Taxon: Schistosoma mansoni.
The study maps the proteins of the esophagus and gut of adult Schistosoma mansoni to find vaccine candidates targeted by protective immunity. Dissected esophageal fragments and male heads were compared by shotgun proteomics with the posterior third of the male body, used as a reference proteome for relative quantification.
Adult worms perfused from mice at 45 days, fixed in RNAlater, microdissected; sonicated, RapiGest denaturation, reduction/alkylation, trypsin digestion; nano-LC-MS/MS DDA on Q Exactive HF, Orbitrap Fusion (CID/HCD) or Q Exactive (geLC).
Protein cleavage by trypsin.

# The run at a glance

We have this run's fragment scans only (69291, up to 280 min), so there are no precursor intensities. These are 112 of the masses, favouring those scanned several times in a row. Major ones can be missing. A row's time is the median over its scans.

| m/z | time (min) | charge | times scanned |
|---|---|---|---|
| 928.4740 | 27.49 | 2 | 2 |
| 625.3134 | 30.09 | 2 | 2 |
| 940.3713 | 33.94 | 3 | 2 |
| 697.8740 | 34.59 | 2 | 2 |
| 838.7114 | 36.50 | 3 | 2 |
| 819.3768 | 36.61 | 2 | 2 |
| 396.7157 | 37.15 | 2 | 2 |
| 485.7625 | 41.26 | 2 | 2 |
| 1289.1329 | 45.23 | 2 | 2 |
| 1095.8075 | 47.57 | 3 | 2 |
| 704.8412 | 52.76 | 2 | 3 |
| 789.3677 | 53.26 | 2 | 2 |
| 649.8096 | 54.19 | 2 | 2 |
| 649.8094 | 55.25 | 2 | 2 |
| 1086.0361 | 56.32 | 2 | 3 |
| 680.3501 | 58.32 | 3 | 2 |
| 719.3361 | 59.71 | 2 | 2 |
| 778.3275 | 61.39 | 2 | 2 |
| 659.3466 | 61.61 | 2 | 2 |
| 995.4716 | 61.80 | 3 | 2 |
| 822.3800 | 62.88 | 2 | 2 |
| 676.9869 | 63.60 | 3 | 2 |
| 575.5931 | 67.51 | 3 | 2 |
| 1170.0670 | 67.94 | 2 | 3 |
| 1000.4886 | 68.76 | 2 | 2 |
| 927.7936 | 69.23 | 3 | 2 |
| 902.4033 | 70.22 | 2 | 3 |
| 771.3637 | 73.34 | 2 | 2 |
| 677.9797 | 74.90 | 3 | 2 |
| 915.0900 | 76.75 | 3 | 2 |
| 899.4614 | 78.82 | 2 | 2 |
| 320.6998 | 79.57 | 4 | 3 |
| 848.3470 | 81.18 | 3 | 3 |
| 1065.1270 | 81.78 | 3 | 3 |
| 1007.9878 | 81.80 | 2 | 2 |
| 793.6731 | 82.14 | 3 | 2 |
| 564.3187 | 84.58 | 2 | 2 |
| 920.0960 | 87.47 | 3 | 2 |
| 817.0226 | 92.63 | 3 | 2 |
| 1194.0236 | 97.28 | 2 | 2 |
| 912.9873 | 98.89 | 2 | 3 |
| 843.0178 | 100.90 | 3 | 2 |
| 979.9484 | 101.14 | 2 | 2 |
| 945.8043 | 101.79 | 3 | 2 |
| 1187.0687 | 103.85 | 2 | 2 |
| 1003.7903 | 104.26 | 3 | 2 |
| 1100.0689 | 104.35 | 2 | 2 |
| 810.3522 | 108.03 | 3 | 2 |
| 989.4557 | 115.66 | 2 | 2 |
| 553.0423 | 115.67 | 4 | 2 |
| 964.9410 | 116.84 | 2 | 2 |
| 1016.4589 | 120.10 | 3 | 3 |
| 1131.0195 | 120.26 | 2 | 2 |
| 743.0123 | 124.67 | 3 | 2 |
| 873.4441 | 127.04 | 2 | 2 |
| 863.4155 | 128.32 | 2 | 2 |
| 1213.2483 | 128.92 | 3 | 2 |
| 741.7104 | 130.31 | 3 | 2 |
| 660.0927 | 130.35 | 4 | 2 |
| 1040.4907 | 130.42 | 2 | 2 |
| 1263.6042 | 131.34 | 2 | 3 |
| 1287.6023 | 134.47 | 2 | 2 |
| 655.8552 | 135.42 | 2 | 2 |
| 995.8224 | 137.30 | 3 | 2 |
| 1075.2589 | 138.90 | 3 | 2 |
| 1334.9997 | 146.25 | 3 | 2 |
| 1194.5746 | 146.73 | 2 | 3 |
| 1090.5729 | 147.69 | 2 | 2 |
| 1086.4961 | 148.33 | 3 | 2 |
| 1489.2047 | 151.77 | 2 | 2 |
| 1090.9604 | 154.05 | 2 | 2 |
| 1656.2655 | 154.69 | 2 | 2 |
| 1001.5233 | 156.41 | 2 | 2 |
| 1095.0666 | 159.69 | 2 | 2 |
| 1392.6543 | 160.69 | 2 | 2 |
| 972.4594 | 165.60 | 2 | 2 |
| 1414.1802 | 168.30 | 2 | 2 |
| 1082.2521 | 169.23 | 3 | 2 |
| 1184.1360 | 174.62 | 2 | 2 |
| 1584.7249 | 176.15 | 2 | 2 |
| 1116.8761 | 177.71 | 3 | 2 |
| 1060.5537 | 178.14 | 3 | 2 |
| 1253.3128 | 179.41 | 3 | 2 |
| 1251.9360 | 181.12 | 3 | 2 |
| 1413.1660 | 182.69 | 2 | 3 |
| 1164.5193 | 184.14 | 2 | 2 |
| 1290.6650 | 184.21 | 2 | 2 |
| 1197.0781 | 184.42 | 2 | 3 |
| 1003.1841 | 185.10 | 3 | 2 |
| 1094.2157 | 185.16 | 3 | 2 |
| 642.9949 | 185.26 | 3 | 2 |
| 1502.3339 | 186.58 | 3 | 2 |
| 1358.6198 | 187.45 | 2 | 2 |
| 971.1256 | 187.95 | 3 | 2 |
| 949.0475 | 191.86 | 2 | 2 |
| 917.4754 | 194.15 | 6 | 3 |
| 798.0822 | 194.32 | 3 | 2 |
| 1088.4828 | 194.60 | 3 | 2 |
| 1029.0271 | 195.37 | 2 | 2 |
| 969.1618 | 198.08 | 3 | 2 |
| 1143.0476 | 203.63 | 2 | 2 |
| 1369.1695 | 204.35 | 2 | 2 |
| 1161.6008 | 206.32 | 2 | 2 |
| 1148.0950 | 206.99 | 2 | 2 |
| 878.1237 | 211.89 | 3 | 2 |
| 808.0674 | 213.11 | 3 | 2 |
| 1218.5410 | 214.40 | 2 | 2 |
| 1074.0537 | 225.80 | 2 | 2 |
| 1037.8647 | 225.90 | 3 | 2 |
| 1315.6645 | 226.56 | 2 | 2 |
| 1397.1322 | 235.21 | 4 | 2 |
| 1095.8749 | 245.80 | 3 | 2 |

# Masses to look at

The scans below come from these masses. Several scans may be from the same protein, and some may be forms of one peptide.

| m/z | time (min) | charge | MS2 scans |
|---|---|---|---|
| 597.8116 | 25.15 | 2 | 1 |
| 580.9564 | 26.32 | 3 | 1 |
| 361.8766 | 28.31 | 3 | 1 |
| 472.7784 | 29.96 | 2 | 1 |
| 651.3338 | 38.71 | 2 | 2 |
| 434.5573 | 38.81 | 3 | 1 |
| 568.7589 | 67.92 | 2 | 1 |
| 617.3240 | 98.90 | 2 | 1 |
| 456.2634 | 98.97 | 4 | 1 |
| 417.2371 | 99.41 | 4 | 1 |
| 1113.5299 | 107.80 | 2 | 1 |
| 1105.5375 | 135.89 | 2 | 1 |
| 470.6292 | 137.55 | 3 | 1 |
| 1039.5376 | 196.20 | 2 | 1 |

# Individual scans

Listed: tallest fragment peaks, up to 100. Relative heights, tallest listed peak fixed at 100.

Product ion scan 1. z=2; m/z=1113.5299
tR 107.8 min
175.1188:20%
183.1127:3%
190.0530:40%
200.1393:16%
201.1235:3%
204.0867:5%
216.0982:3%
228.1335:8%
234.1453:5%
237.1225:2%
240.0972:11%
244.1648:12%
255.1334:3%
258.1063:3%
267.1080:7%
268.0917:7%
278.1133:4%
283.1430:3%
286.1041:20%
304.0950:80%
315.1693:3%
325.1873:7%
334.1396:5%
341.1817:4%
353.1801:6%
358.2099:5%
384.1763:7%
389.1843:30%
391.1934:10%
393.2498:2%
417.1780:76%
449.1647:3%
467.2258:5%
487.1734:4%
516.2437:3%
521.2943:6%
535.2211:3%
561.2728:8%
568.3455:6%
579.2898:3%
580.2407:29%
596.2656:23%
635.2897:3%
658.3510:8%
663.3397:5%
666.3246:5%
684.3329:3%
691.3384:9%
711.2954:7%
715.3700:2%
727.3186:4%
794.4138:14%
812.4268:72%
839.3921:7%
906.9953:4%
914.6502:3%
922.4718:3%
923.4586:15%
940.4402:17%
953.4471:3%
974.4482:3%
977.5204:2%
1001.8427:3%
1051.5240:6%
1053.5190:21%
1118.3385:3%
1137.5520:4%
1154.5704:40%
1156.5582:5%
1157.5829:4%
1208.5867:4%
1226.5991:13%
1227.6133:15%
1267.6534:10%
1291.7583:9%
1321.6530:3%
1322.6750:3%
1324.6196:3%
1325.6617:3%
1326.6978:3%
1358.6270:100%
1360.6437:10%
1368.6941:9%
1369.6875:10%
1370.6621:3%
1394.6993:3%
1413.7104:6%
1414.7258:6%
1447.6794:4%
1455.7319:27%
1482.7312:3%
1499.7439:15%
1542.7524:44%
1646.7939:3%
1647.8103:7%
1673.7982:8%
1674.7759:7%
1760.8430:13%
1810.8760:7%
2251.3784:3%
Peptide: (ac)-M(ox)NLYFSSVASQQPGHSSLSK
How sure: very high
Source protein: PDZ domain-containing protein (A0A3Q0KF90)
Fragment matches: 234.1453 -> y2 | 521.2943 -> y5 | 658.3510 -> y6 | 715.3700 -> y7 | 812.4268 -> y8 | 1226.5991 -> y12 | 1325.6617 -> y13 | 663.3397 -> y13 2+ | 1499.7439 -> y15 | 1646.7939 -> y16 | 190.0530 -> b1 | 304.0950 -> b2 | 417.1780 -> b3 | 580.2407 -> b4 | 727.3186 -> b5 | 794.4138 -> y8-H2O | 922.4718 -> y9-H2O | 923.4586 -> y9-NH3 | 1051.5240 -> y10-NH3 | 1137.5520 -> y11-H2O | 1208.5867 -> y12-H2O | 1394.6993 -> y14-H2O | 1482.7312 -> y15-NH3 | 240.0972 -> b2-CH4SO | 353.1801 -> b3-CH4SO | 516.2437 -> b4-CH4SO | 1447.6794 -> b13-CH4SO | 389.1843 -> a3 | 391.1934 -> int NLY | 579.2898 -> int PGHSSL | 1227.6133 -> y12 isotope

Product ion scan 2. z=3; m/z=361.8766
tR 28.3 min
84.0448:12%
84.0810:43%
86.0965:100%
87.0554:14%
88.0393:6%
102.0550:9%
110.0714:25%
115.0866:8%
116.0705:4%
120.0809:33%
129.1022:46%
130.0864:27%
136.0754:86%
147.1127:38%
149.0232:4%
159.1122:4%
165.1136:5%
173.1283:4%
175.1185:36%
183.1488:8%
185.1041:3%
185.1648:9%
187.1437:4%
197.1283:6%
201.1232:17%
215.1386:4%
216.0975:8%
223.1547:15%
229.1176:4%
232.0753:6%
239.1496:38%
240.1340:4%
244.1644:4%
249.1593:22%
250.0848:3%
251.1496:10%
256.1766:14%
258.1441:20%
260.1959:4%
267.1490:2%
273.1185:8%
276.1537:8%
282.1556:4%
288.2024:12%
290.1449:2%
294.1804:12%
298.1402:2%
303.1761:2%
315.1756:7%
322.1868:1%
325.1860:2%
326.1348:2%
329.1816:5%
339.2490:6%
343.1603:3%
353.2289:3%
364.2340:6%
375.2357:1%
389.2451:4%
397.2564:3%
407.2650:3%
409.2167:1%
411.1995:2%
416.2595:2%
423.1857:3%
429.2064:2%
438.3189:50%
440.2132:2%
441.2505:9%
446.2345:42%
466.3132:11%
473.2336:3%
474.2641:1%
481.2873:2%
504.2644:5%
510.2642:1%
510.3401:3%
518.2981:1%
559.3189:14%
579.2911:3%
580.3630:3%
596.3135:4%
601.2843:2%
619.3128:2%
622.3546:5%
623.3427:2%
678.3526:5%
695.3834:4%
Peptide: VRPLNDLEK
How sure: very high
Source protein: Kinesin heavy chain (A0A3Q0KBF8)
Fragment matches: 147.1127 -> y1 | 276.1537 -> y2 | 504.2644 -> y4 | 256.1766 -> b2 | 353.2289 -> b3 | 466.3132 -> b4 | 695.3834 -> b6 | 129.1022 -> y1-H2O | 130.0864 -> y1-NH3 | 258.1441 -> y2-H2O | 601.2843 -> y5-NH3 | 239.1496 -> b2-NH3 | 120.0809 -> b2-NH3 2+ | 678.3526 -> b6-NH3 | 438.3189 -> a4 | 325.1860 -> int PLN | 343.1603 -> int LND | 440.2132 -> int PLND | 481.2873 -> int RPLN | 84.0448 -> imm. E-H2O | 84.0810 -> imm. K-NH3 | 86.0965 -> imm. L/I | 87.0554 -> imm. N | 88.0393 -> imm. D | 102.0550 -> imm. E

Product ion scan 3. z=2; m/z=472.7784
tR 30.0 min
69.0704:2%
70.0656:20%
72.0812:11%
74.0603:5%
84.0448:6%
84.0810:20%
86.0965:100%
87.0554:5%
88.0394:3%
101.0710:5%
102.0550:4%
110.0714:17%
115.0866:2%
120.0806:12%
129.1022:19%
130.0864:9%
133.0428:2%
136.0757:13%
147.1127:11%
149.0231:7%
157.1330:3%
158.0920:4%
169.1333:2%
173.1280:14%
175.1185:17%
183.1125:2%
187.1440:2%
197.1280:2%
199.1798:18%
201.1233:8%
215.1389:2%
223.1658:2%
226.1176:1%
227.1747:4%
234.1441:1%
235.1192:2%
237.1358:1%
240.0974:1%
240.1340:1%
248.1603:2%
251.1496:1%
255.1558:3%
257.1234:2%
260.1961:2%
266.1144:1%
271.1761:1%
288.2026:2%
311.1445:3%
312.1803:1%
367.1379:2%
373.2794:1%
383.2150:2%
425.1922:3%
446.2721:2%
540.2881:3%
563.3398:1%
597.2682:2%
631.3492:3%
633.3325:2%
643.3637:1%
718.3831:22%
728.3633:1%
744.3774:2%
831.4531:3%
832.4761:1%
Peptide: ILSGQSAIR
How sure: very high
Source protein: Kinesin heavy chain (A0A3Q0KBF8)
Fragment matches: 175.1185 -> y1 | 288.2026 -> y2 | 446.2721 -> y4 | 631.3492 -> y6 | 718.3831 -> y7 | 227.1747 -> b2 | 158.0920 -> y1-NH3 | 271.1761 -> y2-NH3 | 199.1798 -> a2 | 173.1280 -> int LS-CO | 183.1125 -> int LS-H2O | 201.1233 -> int LS | 84.0448 -> imm. Q-NH3 | 86.0965 -> imm. L/I | 101.0710 -> imm. Q

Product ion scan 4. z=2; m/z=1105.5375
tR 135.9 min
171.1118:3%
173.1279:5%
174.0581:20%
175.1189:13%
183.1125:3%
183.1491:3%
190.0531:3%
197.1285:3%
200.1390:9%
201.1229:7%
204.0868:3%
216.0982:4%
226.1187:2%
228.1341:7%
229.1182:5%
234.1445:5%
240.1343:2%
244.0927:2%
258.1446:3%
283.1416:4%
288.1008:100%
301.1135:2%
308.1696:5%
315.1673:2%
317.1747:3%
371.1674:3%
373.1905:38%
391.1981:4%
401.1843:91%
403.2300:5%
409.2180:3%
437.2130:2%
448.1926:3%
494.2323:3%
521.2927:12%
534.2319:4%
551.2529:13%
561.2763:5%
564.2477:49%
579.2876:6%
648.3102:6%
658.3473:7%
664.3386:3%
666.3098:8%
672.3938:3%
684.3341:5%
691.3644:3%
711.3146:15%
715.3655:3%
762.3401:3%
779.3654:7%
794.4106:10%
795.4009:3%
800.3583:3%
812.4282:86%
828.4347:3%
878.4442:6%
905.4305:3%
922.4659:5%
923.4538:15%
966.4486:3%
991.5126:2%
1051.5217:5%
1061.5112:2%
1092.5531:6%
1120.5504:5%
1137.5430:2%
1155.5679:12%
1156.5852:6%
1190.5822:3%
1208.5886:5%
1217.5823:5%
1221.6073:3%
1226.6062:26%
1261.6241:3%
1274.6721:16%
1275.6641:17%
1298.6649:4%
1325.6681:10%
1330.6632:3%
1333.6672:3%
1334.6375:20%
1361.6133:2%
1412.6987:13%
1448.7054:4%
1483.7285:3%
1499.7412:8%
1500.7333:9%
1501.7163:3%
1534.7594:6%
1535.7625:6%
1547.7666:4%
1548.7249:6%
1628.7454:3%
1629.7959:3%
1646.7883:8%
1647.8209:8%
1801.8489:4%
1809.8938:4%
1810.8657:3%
Against scan 1, this peptide measures about 15.98 Da lighter. The peaks in common include scan 1's y5, y6, y7, y8, y12, y13, y15 and y16. Moved by the same mass: that scan's b3 to 401.1843, b4 to 564.2477.
Peptide: (ac)-MNLYFSSVASQQPGHSSLSK
How sure: high
Source protein: PDZ domain-containing protein (A0A3Q0KF90)
Fragment matches: 234.1445 -> y2 | 521.2927 -> y5 | 658.3473 -> y6 | 715.3655 -> y7 | 812.4282 -> y8 | 1155.5679 -> y11 | 1226.6062 -> y12 | 1325.6681 -> y13 | 1412.6987 -> y14 | 1499.7412 -> y15 | 1646.7883 -> y16 | 1809.8938 -> y17 | 905.4305 -> y17 2+ | 174.0581 -> b1 | 288.1008 -> b2 | 401.1843 -> b3 | 564.2477 -> b4 | 711.3146 -> b5 | 794.4106 -> y8-H2O | 795.4009 -> y8-NH3 | 922.4659 -> y9-H2O | 923.4538 -> y9-NH3 | 1051.5217 -> y10-NH3 | 1137.5430 -> y11-H2O | 1208.5886 -> y12-H2O | 1629.7959 -> y16-NH3 | 966.4486 -> b8-H2O | 373.1905 -> a3 | 173.1279 -> int SL-CO | 183.1125 -> int SL-H2O | 200.1390 -> int NL-CO | 201.1229 -> int SL | 216.0982 -> int SQ | 226.1187 -> int QP | 228.1341 -> int NL | 240.1343 -> int SVA-H2O | 258.1446 -> int SVA | 283.1416 -> int QPG | 391.1981 -> int NLY | 579.2876 -> int PGHSSL | 1500.7333 -> y15 isotope
Looks chimeric with: LGEHNIDVLEGNEQFINAAK (2+), giving 171.1118 -> b2 | 403.2300 -> y4 | 437.2130 -> b4 | 551.2529 -> b5 | 664.3386 -> b6 | 779.3654 -> b7 | 991.5126 -> b9 | 1333.6672 -> y12 | 1547.7666 -> y14 | 1548.7249 -> b14

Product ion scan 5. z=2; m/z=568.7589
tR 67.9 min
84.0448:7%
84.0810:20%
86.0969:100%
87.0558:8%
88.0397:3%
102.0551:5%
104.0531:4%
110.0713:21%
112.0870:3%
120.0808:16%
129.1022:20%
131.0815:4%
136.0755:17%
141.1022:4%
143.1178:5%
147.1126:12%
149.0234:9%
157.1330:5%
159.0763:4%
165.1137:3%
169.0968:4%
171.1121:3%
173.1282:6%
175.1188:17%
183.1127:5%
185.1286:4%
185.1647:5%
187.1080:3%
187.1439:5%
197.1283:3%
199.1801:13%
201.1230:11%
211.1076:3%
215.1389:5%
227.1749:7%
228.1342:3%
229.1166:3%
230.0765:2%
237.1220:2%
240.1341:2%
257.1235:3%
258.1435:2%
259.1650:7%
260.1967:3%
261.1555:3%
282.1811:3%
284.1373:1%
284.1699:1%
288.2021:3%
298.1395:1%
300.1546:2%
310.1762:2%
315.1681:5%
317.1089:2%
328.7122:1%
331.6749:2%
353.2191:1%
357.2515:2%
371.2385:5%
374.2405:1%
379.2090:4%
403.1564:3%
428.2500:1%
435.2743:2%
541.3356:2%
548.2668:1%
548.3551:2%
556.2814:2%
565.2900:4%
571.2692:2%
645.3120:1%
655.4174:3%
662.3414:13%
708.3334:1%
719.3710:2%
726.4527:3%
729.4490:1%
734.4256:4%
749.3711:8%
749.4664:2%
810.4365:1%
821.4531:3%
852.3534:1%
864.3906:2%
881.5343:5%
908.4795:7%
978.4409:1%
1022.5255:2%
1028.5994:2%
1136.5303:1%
Peptide: ASNDSPWGFR
How sure: high
Source protein: PDZ domain-containing protein (A0A3Q0KF90)
Fragment matches: 175.1188 -> y1 | 379.2090 -> y3 | 565.2900 -> y4 | 662.3414 -> y5 | 331.6749 -> y5 2+ | 749.3711 -> y6 | 864.3906 -> y7 | 978.4409 -> y8 | 159.0763 -> b2 | 548.2668 -> y4-NH3 | 645.3120 -> y5-NH3 | 131.0815 -> a2 | 87.0558 -> imm. N | 88.0397 -> imm. D | 112.0870 -> imm. R-NH3 | 120.0808 -> imm. F
Looks chimeric with: INSSGEIFIR (2+), giving 228.1342 -> b2 | 288.2021 -> y2 | 315.1681 -> b3 | 435.2743 -> y3 | 548.3551 -> y4 | 821.4531 -> y7 | 908.4795 -> y8 | 1022.5255 -> y9

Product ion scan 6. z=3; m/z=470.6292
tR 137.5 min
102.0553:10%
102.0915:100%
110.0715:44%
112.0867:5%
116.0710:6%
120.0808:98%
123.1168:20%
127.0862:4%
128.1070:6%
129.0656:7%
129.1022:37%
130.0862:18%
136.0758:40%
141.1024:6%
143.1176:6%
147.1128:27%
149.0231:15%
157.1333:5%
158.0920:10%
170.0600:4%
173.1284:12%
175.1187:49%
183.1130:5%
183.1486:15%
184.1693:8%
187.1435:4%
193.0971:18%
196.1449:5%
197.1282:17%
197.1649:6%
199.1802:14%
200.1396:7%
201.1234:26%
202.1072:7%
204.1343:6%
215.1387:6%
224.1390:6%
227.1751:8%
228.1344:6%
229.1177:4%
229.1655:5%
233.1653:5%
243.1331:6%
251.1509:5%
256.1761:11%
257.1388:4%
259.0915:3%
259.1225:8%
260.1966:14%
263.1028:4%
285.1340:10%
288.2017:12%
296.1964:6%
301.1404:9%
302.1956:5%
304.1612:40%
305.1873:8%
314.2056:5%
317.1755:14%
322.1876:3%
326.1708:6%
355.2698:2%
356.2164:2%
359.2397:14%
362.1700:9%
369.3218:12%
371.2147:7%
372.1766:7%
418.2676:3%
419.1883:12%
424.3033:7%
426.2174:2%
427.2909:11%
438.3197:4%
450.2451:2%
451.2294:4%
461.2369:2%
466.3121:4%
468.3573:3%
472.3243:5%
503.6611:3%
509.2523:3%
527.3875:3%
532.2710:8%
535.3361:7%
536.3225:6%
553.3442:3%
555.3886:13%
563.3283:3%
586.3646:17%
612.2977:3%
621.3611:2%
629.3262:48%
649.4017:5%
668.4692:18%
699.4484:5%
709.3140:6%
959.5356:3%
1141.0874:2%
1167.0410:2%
Peptide: KLLSLLLPIDER
How sure: very high
Source protein: Putative peptide chain release factor (G4VBH5)
Fragment matches: 175.1187 -> y1 | 304.1612 -> y2 | 419.1883 -> y3 | 532.2710 -> y4 | 629.3262 -> y5 | 355.2698 -> b3 | 555.3886 -> b5 | 668.4692 -> b6 | 158.0920 -> y1-NH3 | 612.2977 -> y5-NH3 | 527.3875 -> a5 | 102.0553 -> imm. E | 112.0867 -> imm. R-NH3

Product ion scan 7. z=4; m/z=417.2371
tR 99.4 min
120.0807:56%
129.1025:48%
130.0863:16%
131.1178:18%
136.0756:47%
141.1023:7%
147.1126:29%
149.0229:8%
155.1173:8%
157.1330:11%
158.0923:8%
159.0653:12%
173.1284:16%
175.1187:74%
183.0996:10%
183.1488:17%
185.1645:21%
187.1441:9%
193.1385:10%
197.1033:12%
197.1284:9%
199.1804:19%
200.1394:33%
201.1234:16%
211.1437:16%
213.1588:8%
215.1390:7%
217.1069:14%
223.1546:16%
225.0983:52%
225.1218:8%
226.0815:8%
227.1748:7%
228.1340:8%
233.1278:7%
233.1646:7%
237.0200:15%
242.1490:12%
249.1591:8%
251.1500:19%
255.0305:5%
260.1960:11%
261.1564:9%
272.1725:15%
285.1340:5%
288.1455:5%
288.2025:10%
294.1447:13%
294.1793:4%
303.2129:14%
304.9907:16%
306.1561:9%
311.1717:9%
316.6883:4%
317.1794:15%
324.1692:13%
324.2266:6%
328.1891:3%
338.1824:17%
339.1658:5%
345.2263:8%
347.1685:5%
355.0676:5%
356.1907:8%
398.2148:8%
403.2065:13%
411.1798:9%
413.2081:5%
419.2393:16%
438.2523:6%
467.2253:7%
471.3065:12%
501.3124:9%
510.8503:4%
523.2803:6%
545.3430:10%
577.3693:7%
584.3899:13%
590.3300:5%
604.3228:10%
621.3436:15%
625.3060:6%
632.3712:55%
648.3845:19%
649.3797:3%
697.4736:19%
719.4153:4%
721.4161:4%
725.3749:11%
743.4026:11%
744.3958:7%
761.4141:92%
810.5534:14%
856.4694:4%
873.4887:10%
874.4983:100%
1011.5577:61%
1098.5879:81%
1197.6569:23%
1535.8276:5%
Peptide: LQNIVSHLESELKR
How sure: very high
Source protein: Kinesin heavy chain (A0A3Q0KBF8)
Fragment matches: 175.1187 -> y1 | 303.2129 -> y2 | 545.3430 -> y4 | 632.3712 -> y5 | 316.6883 -> y5 2+ | 761.4141 -> y6 | 874.4983 -> y7 | 1011.5577 -> y8 | 1098.5879 -> y9 | 1197.6569 -> y10 | 242.1490 -> b2 | 356.1907 -> b3 | 158.0923 -> y1-NH3 | 200.1394 -> y3-NH3 2+ | 743.4026 -> y6-H2O | 590.3300 -> y10-H2O 2+ | 1535.8276 -> y13-NH3 | 225.1218 -> b2-NH3 | 338.1824 -> b3-H2O | 339.1658 -> b3-NH3 | 467.2253 -> int SHLE

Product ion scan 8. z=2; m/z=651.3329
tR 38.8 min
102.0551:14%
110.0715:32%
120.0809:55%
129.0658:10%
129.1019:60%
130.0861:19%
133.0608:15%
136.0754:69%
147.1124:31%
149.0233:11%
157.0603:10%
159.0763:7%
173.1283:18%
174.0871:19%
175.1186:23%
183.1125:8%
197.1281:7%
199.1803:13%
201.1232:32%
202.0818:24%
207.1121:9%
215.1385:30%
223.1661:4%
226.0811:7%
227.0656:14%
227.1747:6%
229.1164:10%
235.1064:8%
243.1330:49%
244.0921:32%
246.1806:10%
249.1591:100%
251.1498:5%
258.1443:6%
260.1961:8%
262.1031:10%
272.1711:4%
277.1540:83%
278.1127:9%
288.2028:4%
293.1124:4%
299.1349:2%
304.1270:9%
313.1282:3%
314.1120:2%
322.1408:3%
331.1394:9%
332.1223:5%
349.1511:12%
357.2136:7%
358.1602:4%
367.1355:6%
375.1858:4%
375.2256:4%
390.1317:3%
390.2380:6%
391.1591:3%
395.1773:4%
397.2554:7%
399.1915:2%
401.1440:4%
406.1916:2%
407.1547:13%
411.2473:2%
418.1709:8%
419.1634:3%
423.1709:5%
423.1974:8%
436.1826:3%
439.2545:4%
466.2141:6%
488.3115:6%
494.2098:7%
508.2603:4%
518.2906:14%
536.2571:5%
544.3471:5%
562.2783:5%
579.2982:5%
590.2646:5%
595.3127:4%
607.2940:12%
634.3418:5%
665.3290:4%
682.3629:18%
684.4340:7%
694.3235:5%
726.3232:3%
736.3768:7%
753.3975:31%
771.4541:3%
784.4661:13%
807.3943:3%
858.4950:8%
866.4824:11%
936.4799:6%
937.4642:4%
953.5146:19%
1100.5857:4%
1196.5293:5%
Peptide: NSFSIAGNNHLK
How sure: very high
Source protein: PDZ domain-containing protein (A0A3Q0KF90)
Fragment matches: 147.1124 -> y1 | 260.1961 -> y2 | 397.2554 -> y3 | 682.3629 -> y6 | 753.3975 -> y7 | 866.4824 -> y8 | 953.5146 -> y9 | 1100.5857 -> y10 | 202.0818 -> b2 | 349.1511 -> b3 | 436.1826 -> b4 | 129.1019 -> y1-H2O | 130.0861 -> y1-NH3 | 665.3290 -> y6-NH3 | 736.3768 -> y7-NH3 | 936.4799 -> y9-NH3 | 331.1394 -> b3-H2O | 332.1223 -> b3-NH3 | 418.1709 -> b4-H2O | 174.0871 -> a2 | 304.1270 -> int SFS-H2O | 322.1408 -> int SFS | 423.1709 -> int GNNH | 110.0715 -> imm. H | 120.0809 -> imm. F

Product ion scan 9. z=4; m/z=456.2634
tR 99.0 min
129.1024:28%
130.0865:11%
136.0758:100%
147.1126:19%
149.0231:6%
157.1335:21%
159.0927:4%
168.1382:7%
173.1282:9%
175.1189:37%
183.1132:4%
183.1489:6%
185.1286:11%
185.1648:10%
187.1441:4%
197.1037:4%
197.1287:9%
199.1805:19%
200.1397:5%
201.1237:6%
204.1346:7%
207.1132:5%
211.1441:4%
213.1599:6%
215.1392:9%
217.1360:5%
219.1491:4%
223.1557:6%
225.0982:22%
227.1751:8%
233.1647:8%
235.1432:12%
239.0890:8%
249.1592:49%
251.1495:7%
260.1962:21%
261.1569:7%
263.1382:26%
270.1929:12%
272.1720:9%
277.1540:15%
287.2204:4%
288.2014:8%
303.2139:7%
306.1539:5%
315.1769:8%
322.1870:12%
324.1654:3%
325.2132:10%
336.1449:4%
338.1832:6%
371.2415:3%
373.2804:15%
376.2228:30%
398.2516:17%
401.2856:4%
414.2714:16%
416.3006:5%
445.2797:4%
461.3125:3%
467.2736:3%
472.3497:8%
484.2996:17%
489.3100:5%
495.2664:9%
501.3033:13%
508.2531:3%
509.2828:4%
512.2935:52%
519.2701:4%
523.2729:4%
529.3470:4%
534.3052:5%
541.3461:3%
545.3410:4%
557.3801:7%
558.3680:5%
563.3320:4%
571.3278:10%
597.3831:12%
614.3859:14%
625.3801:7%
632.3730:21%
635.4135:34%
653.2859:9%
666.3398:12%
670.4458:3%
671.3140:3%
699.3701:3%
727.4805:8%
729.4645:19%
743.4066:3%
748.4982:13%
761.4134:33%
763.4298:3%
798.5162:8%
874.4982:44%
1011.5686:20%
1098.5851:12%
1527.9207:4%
Relative to scan 7, the neutral mass is about 156.11 Da heavier. The peaks in common include that scan's y1, y2, y4, y5, y6, y7, y8 and y9. Moved by the same mass: that scan's b2 to 398.2516 (b3 here), b3 to 512.2935 (b4 here).
Peptide: RLQNIVSHLESELKR
How sure: very high
Source protein: Kinesin heavy chain (A0A3Q0KBF8)
Fragment matches: 175.1189 -> y1 | 303.2139 -> y2 | 416.3006 -> y3 | 545.3410 -> y4 | 632.3730 -> y5 | 761.4134 -> y6 | 874.4982 -> y7 | 1011.5686 -> y8 | 1098.5851 -> y9 | 270.1929 -> b2 | 398.2516 -> b3 | 512.2935 -> b4 | 625.3801 -> b5 | 200.1397 -> y3-NH3 2+ | 743.4066 -> y6-H2O | 495.2664 -> b4-NH3 | 484.2996 -> a4 | 597.3831 -> a5 | 306.1539 -> int VSH-H2O | 324.1654 -> int VSH | 338.1832 -> int SHL

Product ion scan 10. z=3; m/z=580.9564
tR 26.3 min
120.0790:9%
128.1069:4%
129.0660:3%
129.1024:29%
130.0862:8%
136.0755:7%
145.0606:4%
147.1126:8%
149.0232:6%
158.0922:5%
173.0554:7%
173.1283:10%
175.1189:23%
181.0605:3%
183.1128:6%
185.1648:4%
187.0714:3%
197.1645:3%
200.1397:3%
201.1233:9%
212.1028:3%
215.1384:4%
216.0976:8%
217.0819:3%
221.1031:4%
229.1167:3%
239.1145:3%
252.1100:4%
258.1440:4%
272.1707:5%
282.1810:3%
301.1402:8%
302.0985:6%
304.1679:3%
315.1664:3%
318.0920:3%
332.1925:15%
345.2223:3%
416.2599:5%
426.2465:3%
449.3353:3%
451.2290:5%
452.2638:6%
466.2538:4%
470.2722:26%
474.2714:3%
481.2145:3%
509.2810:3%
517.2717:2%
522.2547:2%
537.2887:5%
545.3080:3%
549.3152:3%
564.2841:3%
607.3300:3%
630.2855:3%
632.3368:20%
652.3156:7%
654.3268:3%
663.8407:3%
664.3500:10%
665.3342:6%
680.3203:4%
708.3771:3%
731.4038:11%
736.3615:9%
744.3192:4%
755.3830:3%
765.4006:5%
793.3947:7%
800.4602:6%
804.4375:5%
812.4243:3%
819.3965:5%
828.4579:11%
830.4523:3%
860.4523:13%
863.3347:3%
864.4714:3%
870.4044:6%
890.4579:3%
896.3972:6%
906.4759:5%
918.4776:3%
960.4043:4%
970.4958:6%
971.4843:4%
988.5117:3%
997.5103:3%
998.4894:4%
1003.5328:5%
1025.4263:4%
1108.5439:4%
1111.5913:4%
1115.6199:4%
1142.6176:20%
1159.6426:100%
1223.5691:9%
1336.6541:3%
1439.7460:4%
Peptide: DGELSQLKDTHQNQK
How sure: high
Source protein: Kinesin heavy chain (A0A3Q0KBF8)
Fragment matches: 147.1126 -> y1 | 517.2717 -> y4 | 654.3268 -> y5 | 755.3830 -> y6 | 870.4044 -> y7 | 998.4894 -> y8 | 1111.5913 -> y9 | 663.8407 -> y11 2+ | 1439.7460 -> y12 | 173.0554 -> b2 | 302.0985 -> b3 | 630.2855 -> b6 | 129.1024 -> y1-H2O | 130.0862 -> y1-NH3 | 258.1440 -> y2-NH3 | 145.0606 -> a2

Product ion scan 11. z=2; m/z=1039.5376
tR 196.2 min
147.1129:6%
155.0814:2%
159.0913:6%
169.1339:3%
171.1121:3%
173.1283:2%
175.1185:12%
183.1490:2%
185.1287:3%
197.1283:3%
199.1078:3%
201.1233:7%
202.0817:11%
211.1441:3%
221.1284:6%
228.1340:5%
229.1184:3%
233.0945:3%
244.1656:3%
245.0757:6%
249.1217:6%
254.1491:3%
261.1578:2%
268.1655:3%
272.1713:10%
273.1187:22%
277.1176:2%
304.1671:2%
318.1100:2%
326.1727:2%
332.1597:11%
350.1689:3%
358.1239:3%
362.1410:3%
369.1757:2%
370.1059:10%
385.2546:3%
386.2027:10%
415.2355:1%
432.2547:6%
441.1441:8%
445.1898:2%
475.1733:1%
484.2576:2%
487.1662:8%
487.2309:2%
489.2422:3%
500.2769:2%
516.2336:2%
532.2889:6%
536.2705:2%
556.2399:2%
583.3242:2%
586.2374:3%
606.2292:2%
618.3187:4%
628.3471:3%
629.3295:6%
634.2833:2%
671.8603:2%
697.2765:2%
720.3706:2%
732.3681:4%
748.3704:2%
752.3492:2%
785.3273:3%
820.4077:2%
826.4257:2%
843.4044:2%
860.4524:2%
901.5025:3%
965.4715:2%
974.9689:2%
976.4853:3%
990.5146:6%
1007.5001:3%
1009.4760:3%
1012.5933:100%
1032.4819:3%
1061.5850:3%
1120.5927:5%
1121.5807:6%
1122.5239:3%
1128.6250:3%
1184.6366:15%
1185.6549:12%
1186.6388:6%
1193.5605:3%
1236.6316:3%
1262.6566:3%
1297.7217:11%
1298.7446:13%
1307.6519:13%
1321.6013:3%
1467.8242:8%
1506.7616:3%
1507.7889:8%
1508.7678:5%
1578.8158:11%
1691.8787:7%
Peptide: TFTMEGILGDPVFQGVIPR as its M+1 isotope
How sure: very high
Source protein: Kinesin heavy chain (A0A3Q0KBF8)
Fragment matches: 175.1185 -> y1 | 272.1713 -> y2 | 385.2546 -> y3 | 1012.5933 -> y9 | 1184.6366 -> y11 | 1297.7217 -> y12 | 1467.8242 -> y14 | 249.1217 -> b2 | 350.1689 -> b3 | 332.1597 -> b3-H2O | 221.1284 -> a2 | 318.1100 -> int MEG | 369.1757 -> int GDPV | 628.3471 -> int PVFQGV

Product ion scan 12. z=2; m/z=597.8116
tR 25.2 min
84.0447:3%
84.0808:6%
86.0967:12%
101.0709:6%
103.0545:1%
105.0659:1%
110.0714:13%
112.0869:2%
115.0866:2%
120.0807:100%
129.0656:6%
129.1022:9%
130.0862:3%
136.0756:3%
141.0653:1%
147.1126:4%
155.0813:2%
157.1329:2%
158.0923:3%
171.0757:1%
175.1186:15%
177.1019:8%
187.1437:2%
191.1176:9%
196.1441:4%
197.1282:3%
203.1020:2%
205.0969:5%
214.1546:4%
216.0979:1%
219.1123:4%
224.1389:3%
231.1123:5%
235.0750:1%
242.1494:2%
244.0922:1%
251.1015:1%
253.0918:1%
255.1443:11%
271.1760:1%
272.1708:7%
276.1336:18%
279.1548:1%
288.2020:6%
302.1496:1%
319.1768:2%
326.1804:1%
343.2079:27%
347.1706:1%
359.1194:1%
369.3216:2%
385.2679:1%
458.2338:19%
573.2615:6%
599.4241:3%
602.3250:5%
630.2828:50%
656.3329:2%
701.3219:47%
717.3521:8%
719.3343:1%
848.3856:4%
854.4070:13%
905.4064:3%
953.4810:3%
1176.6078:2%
Peptide: QLVHDNAELR
How sure: very high
Source protein: Kinesin heavy chain (A0A3Q0KBF8)
Fragment matches: 175.1186 -> y1 | 288.2020 -> y2 | 602.3250 -> y5 | 717.3521 -> y6 | 854.4070 -> y7 | 953.4810 -> y8 | 242.1494 -> b2 | 158.0923 -> y1-NH3 | 271.1760 -> y2-NH3 | 224.1389 -> b2-H2O | 101.0709 -> a1 | 214.1546 -> a2 | 84.0447 -> imm. E-H2O | 86.0967 -> imm. L/I | 110.0714 -> imm. H | 112.0869 -> imm. R-NH3

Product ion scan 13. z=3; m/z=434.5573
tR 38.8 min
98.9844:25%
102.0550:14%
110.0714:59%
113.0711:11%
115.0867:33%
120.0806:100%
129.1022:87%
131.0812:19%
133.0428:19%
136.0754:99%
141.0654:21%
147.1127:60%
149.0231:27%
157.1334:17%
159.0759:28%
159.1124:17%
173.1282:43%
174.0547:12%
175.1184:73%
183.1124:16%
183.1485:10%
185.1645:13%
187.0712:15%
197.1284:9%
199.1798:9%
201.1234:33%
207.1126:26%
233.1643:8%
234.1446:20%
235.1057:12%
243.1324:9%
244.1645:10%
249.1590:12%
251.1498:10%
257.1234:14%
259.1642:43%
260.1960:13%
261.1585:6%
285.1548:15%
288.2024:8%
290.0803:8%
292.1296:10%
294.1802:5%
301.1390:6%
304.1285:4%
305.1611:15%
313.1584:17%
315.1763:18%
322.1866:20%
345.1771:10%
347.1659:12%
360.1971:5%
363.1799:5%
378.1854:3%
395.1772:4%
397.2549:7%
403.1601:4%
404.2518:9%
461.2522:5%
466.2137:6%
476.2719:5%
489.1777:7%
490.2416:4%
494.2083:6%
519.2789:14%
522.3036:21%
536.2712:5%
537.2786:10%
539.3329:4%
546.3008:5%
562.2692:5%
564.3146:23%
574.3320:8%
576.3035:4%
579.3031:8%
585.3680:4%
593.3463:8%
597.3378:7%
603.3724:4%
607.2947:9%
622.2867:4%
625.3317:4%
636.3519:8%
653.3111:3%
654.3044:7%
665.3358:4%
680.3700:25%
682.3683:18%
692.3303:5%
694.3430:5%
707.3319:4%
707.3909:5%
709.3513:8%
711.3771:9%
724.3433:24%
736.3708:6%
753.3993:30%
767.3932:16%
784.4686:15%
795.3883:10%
Same neutral mass as scan 8, at another charge and at about the same time. Shared peaks include that scan's y1, y2, y3, y6 and y7.
Peptide: NSFSIAGNNHLK
How sure: very high
Source protein: PDZ domain-containing protein (A0A3Q0KF90)
Fragment matches: 147.1127 -> y1 | 260.1960 -> y2 | 397.2549 -> y3 | 682.3683 -> y6 | 753.3993 -> y7 | 129.1022 -> y1-H2O | 665.3358 -> y6-NH3 | 736.3708 -> y7-NH3 | 110.0714 -> imm. H | 120.0806 -> imm. F

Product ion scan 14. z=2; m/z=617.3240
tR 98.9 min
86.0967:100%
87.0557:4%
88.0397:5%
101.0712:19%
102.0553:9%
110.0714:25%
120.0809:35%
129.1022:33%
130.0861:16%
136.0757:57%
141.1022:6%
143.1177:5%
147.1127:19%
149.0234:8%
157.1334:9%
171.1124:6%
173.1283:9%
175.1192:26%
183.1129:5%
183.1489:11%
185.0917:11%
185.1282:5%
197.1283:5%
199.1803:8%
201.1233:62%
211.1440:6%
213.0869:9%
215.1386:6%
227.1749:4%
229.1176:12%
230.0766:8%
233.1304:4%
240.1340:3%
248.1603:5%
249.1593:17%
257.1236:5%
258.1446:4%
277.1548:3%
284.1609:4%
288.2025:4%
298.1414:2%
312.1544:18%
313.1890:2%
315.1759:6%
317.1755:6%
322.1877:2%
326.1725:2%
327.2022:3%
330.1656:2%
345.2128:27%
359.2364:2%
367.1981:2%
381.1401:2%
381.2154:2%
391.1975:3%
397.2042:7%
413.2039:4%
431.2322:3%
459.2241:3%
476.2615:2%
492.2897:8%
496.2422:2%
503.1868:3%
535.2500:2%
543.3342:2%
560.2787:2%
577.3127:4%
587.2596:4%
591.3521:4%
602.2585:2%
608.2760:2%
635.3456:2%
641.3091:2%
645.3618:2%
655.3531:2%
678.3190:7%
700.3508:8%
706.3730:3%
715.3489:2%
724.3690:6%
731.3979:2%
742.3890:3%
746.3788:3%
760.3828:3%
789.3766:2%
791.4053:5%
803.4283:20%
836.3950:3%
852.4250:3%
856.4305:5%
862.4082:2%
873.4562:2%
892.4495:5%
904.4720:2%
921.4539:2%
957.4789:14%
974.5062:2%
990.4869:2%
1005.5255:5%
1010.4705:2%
Peptide: DITTPDVFPTK
How sure: very high
Source protein: Kinesin heavy chain (A0A3Q0KBF8)
Fragment matches: 147.1127 -> y1 | 248.1603 -> y2 | 345.2128 -> y3 | 591.3521 -> y5 | 706.3730 -> y6 | 803.4283 -> y7 | 904.4720 -> y8 | 1005.5255 -> y9 | 229.1176 -> b2 | 330.1656 -> b3 | 129.1022 -> y1-H2O | 130.0861 -> y1-NH3 | 327.2022 -> y3-H2O | 312.1544 -> b3-H2O | 413.2039 -> b4-H2O | 88.0397 -> a1 | 201.1233 -> a2 | 185.0917 -> int PD-CO | 197.1283 -> int IT-H2O | 213.0869 -> int PD | 215.1386 -> int IT | 459.2241 -> int PDVF | 86.0967 -> imm. L/I | 120.0809 -> imm. F

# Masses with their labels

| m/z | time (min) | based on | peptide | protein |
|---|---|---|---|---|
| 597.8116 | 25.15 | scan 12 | QLVHDNAELR | Kinesin heavy chain (A0A3Q0KBF8) |
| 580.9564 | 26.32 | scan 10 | DGELSQLKDTHQNQK | Kinesin heavy chain (A0A3Q0KBF8) |
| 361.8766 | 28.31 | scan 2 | VRPLNDLEK | Kinesin heavy chain (A0A3Q0KBF8) |
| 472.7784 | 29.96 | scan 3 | ILSGQSAIR | Kinesin heavy chain (A0A3Q0KBF8) |
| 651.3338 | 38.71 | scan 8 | NSFSIAGNNHLK | PDZ domain-containing protein (A0A3Q0KF90) |
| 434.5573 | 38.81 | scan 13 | NSFSIAGNNHLK | PDZ domain-containing protein (A0A3Q0KF90) |
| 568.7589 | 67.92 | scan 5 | ASNDSPWGFR | PDZ domain-containing protein (A0A3Q0KF90) |
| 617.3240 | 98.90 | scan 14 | DITTPDVFPTK | Kinesin heavy chain (A0A3Q0KBF8) |
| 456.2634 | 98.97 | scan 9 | RLQNIVSHLESELKR | Kinesin heavy chain (A0A3Q0KBF8) |
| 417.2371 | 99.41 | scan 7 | LQNIVSHLESELKR | Kinesin heavy chain (A0A3Q0KBF8) |
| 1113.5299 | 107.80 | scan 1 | (ac)-M(ox)NLYFSSVASQQPGHSSLSK | PDZ domain-containing protein (A0A3Q0KF90) |
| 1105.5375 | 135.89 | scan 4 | (ac)-MNLYFSSVASQQPGHSSLSK | PDZ domain-containing protein (A0A3Q0KF90) |
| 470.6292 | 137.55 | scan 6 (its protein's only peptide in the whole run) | KLLSLLLPIDER | Putative peptide chain release factor (G4VBH5) (rests on one peptide) |
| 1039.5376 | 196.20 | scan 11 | TFTMEGILGDPVFQGVIPR as its M+1 isotope | Kinesin heavy chain (A0A3Q0KBF8) |

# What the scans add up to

- Scans 1, 4, 5, 8 and 13: 3 peptides of PDZ domain-containing protein (A0A3Q0KF90). These scans cover residues 1-20, 72-83 and 98-107 of its 197 residues.
- Scans 2, 3, 7, 9, 10, 11, 12 and 14: 8 peptides of Kinesin heavy chain (A0A3Q0KBF8). These scans cover residues 11-19, 90-108, 351-365, 392-402, 562-576, 719-727 and 929-938 of its 1040 residues.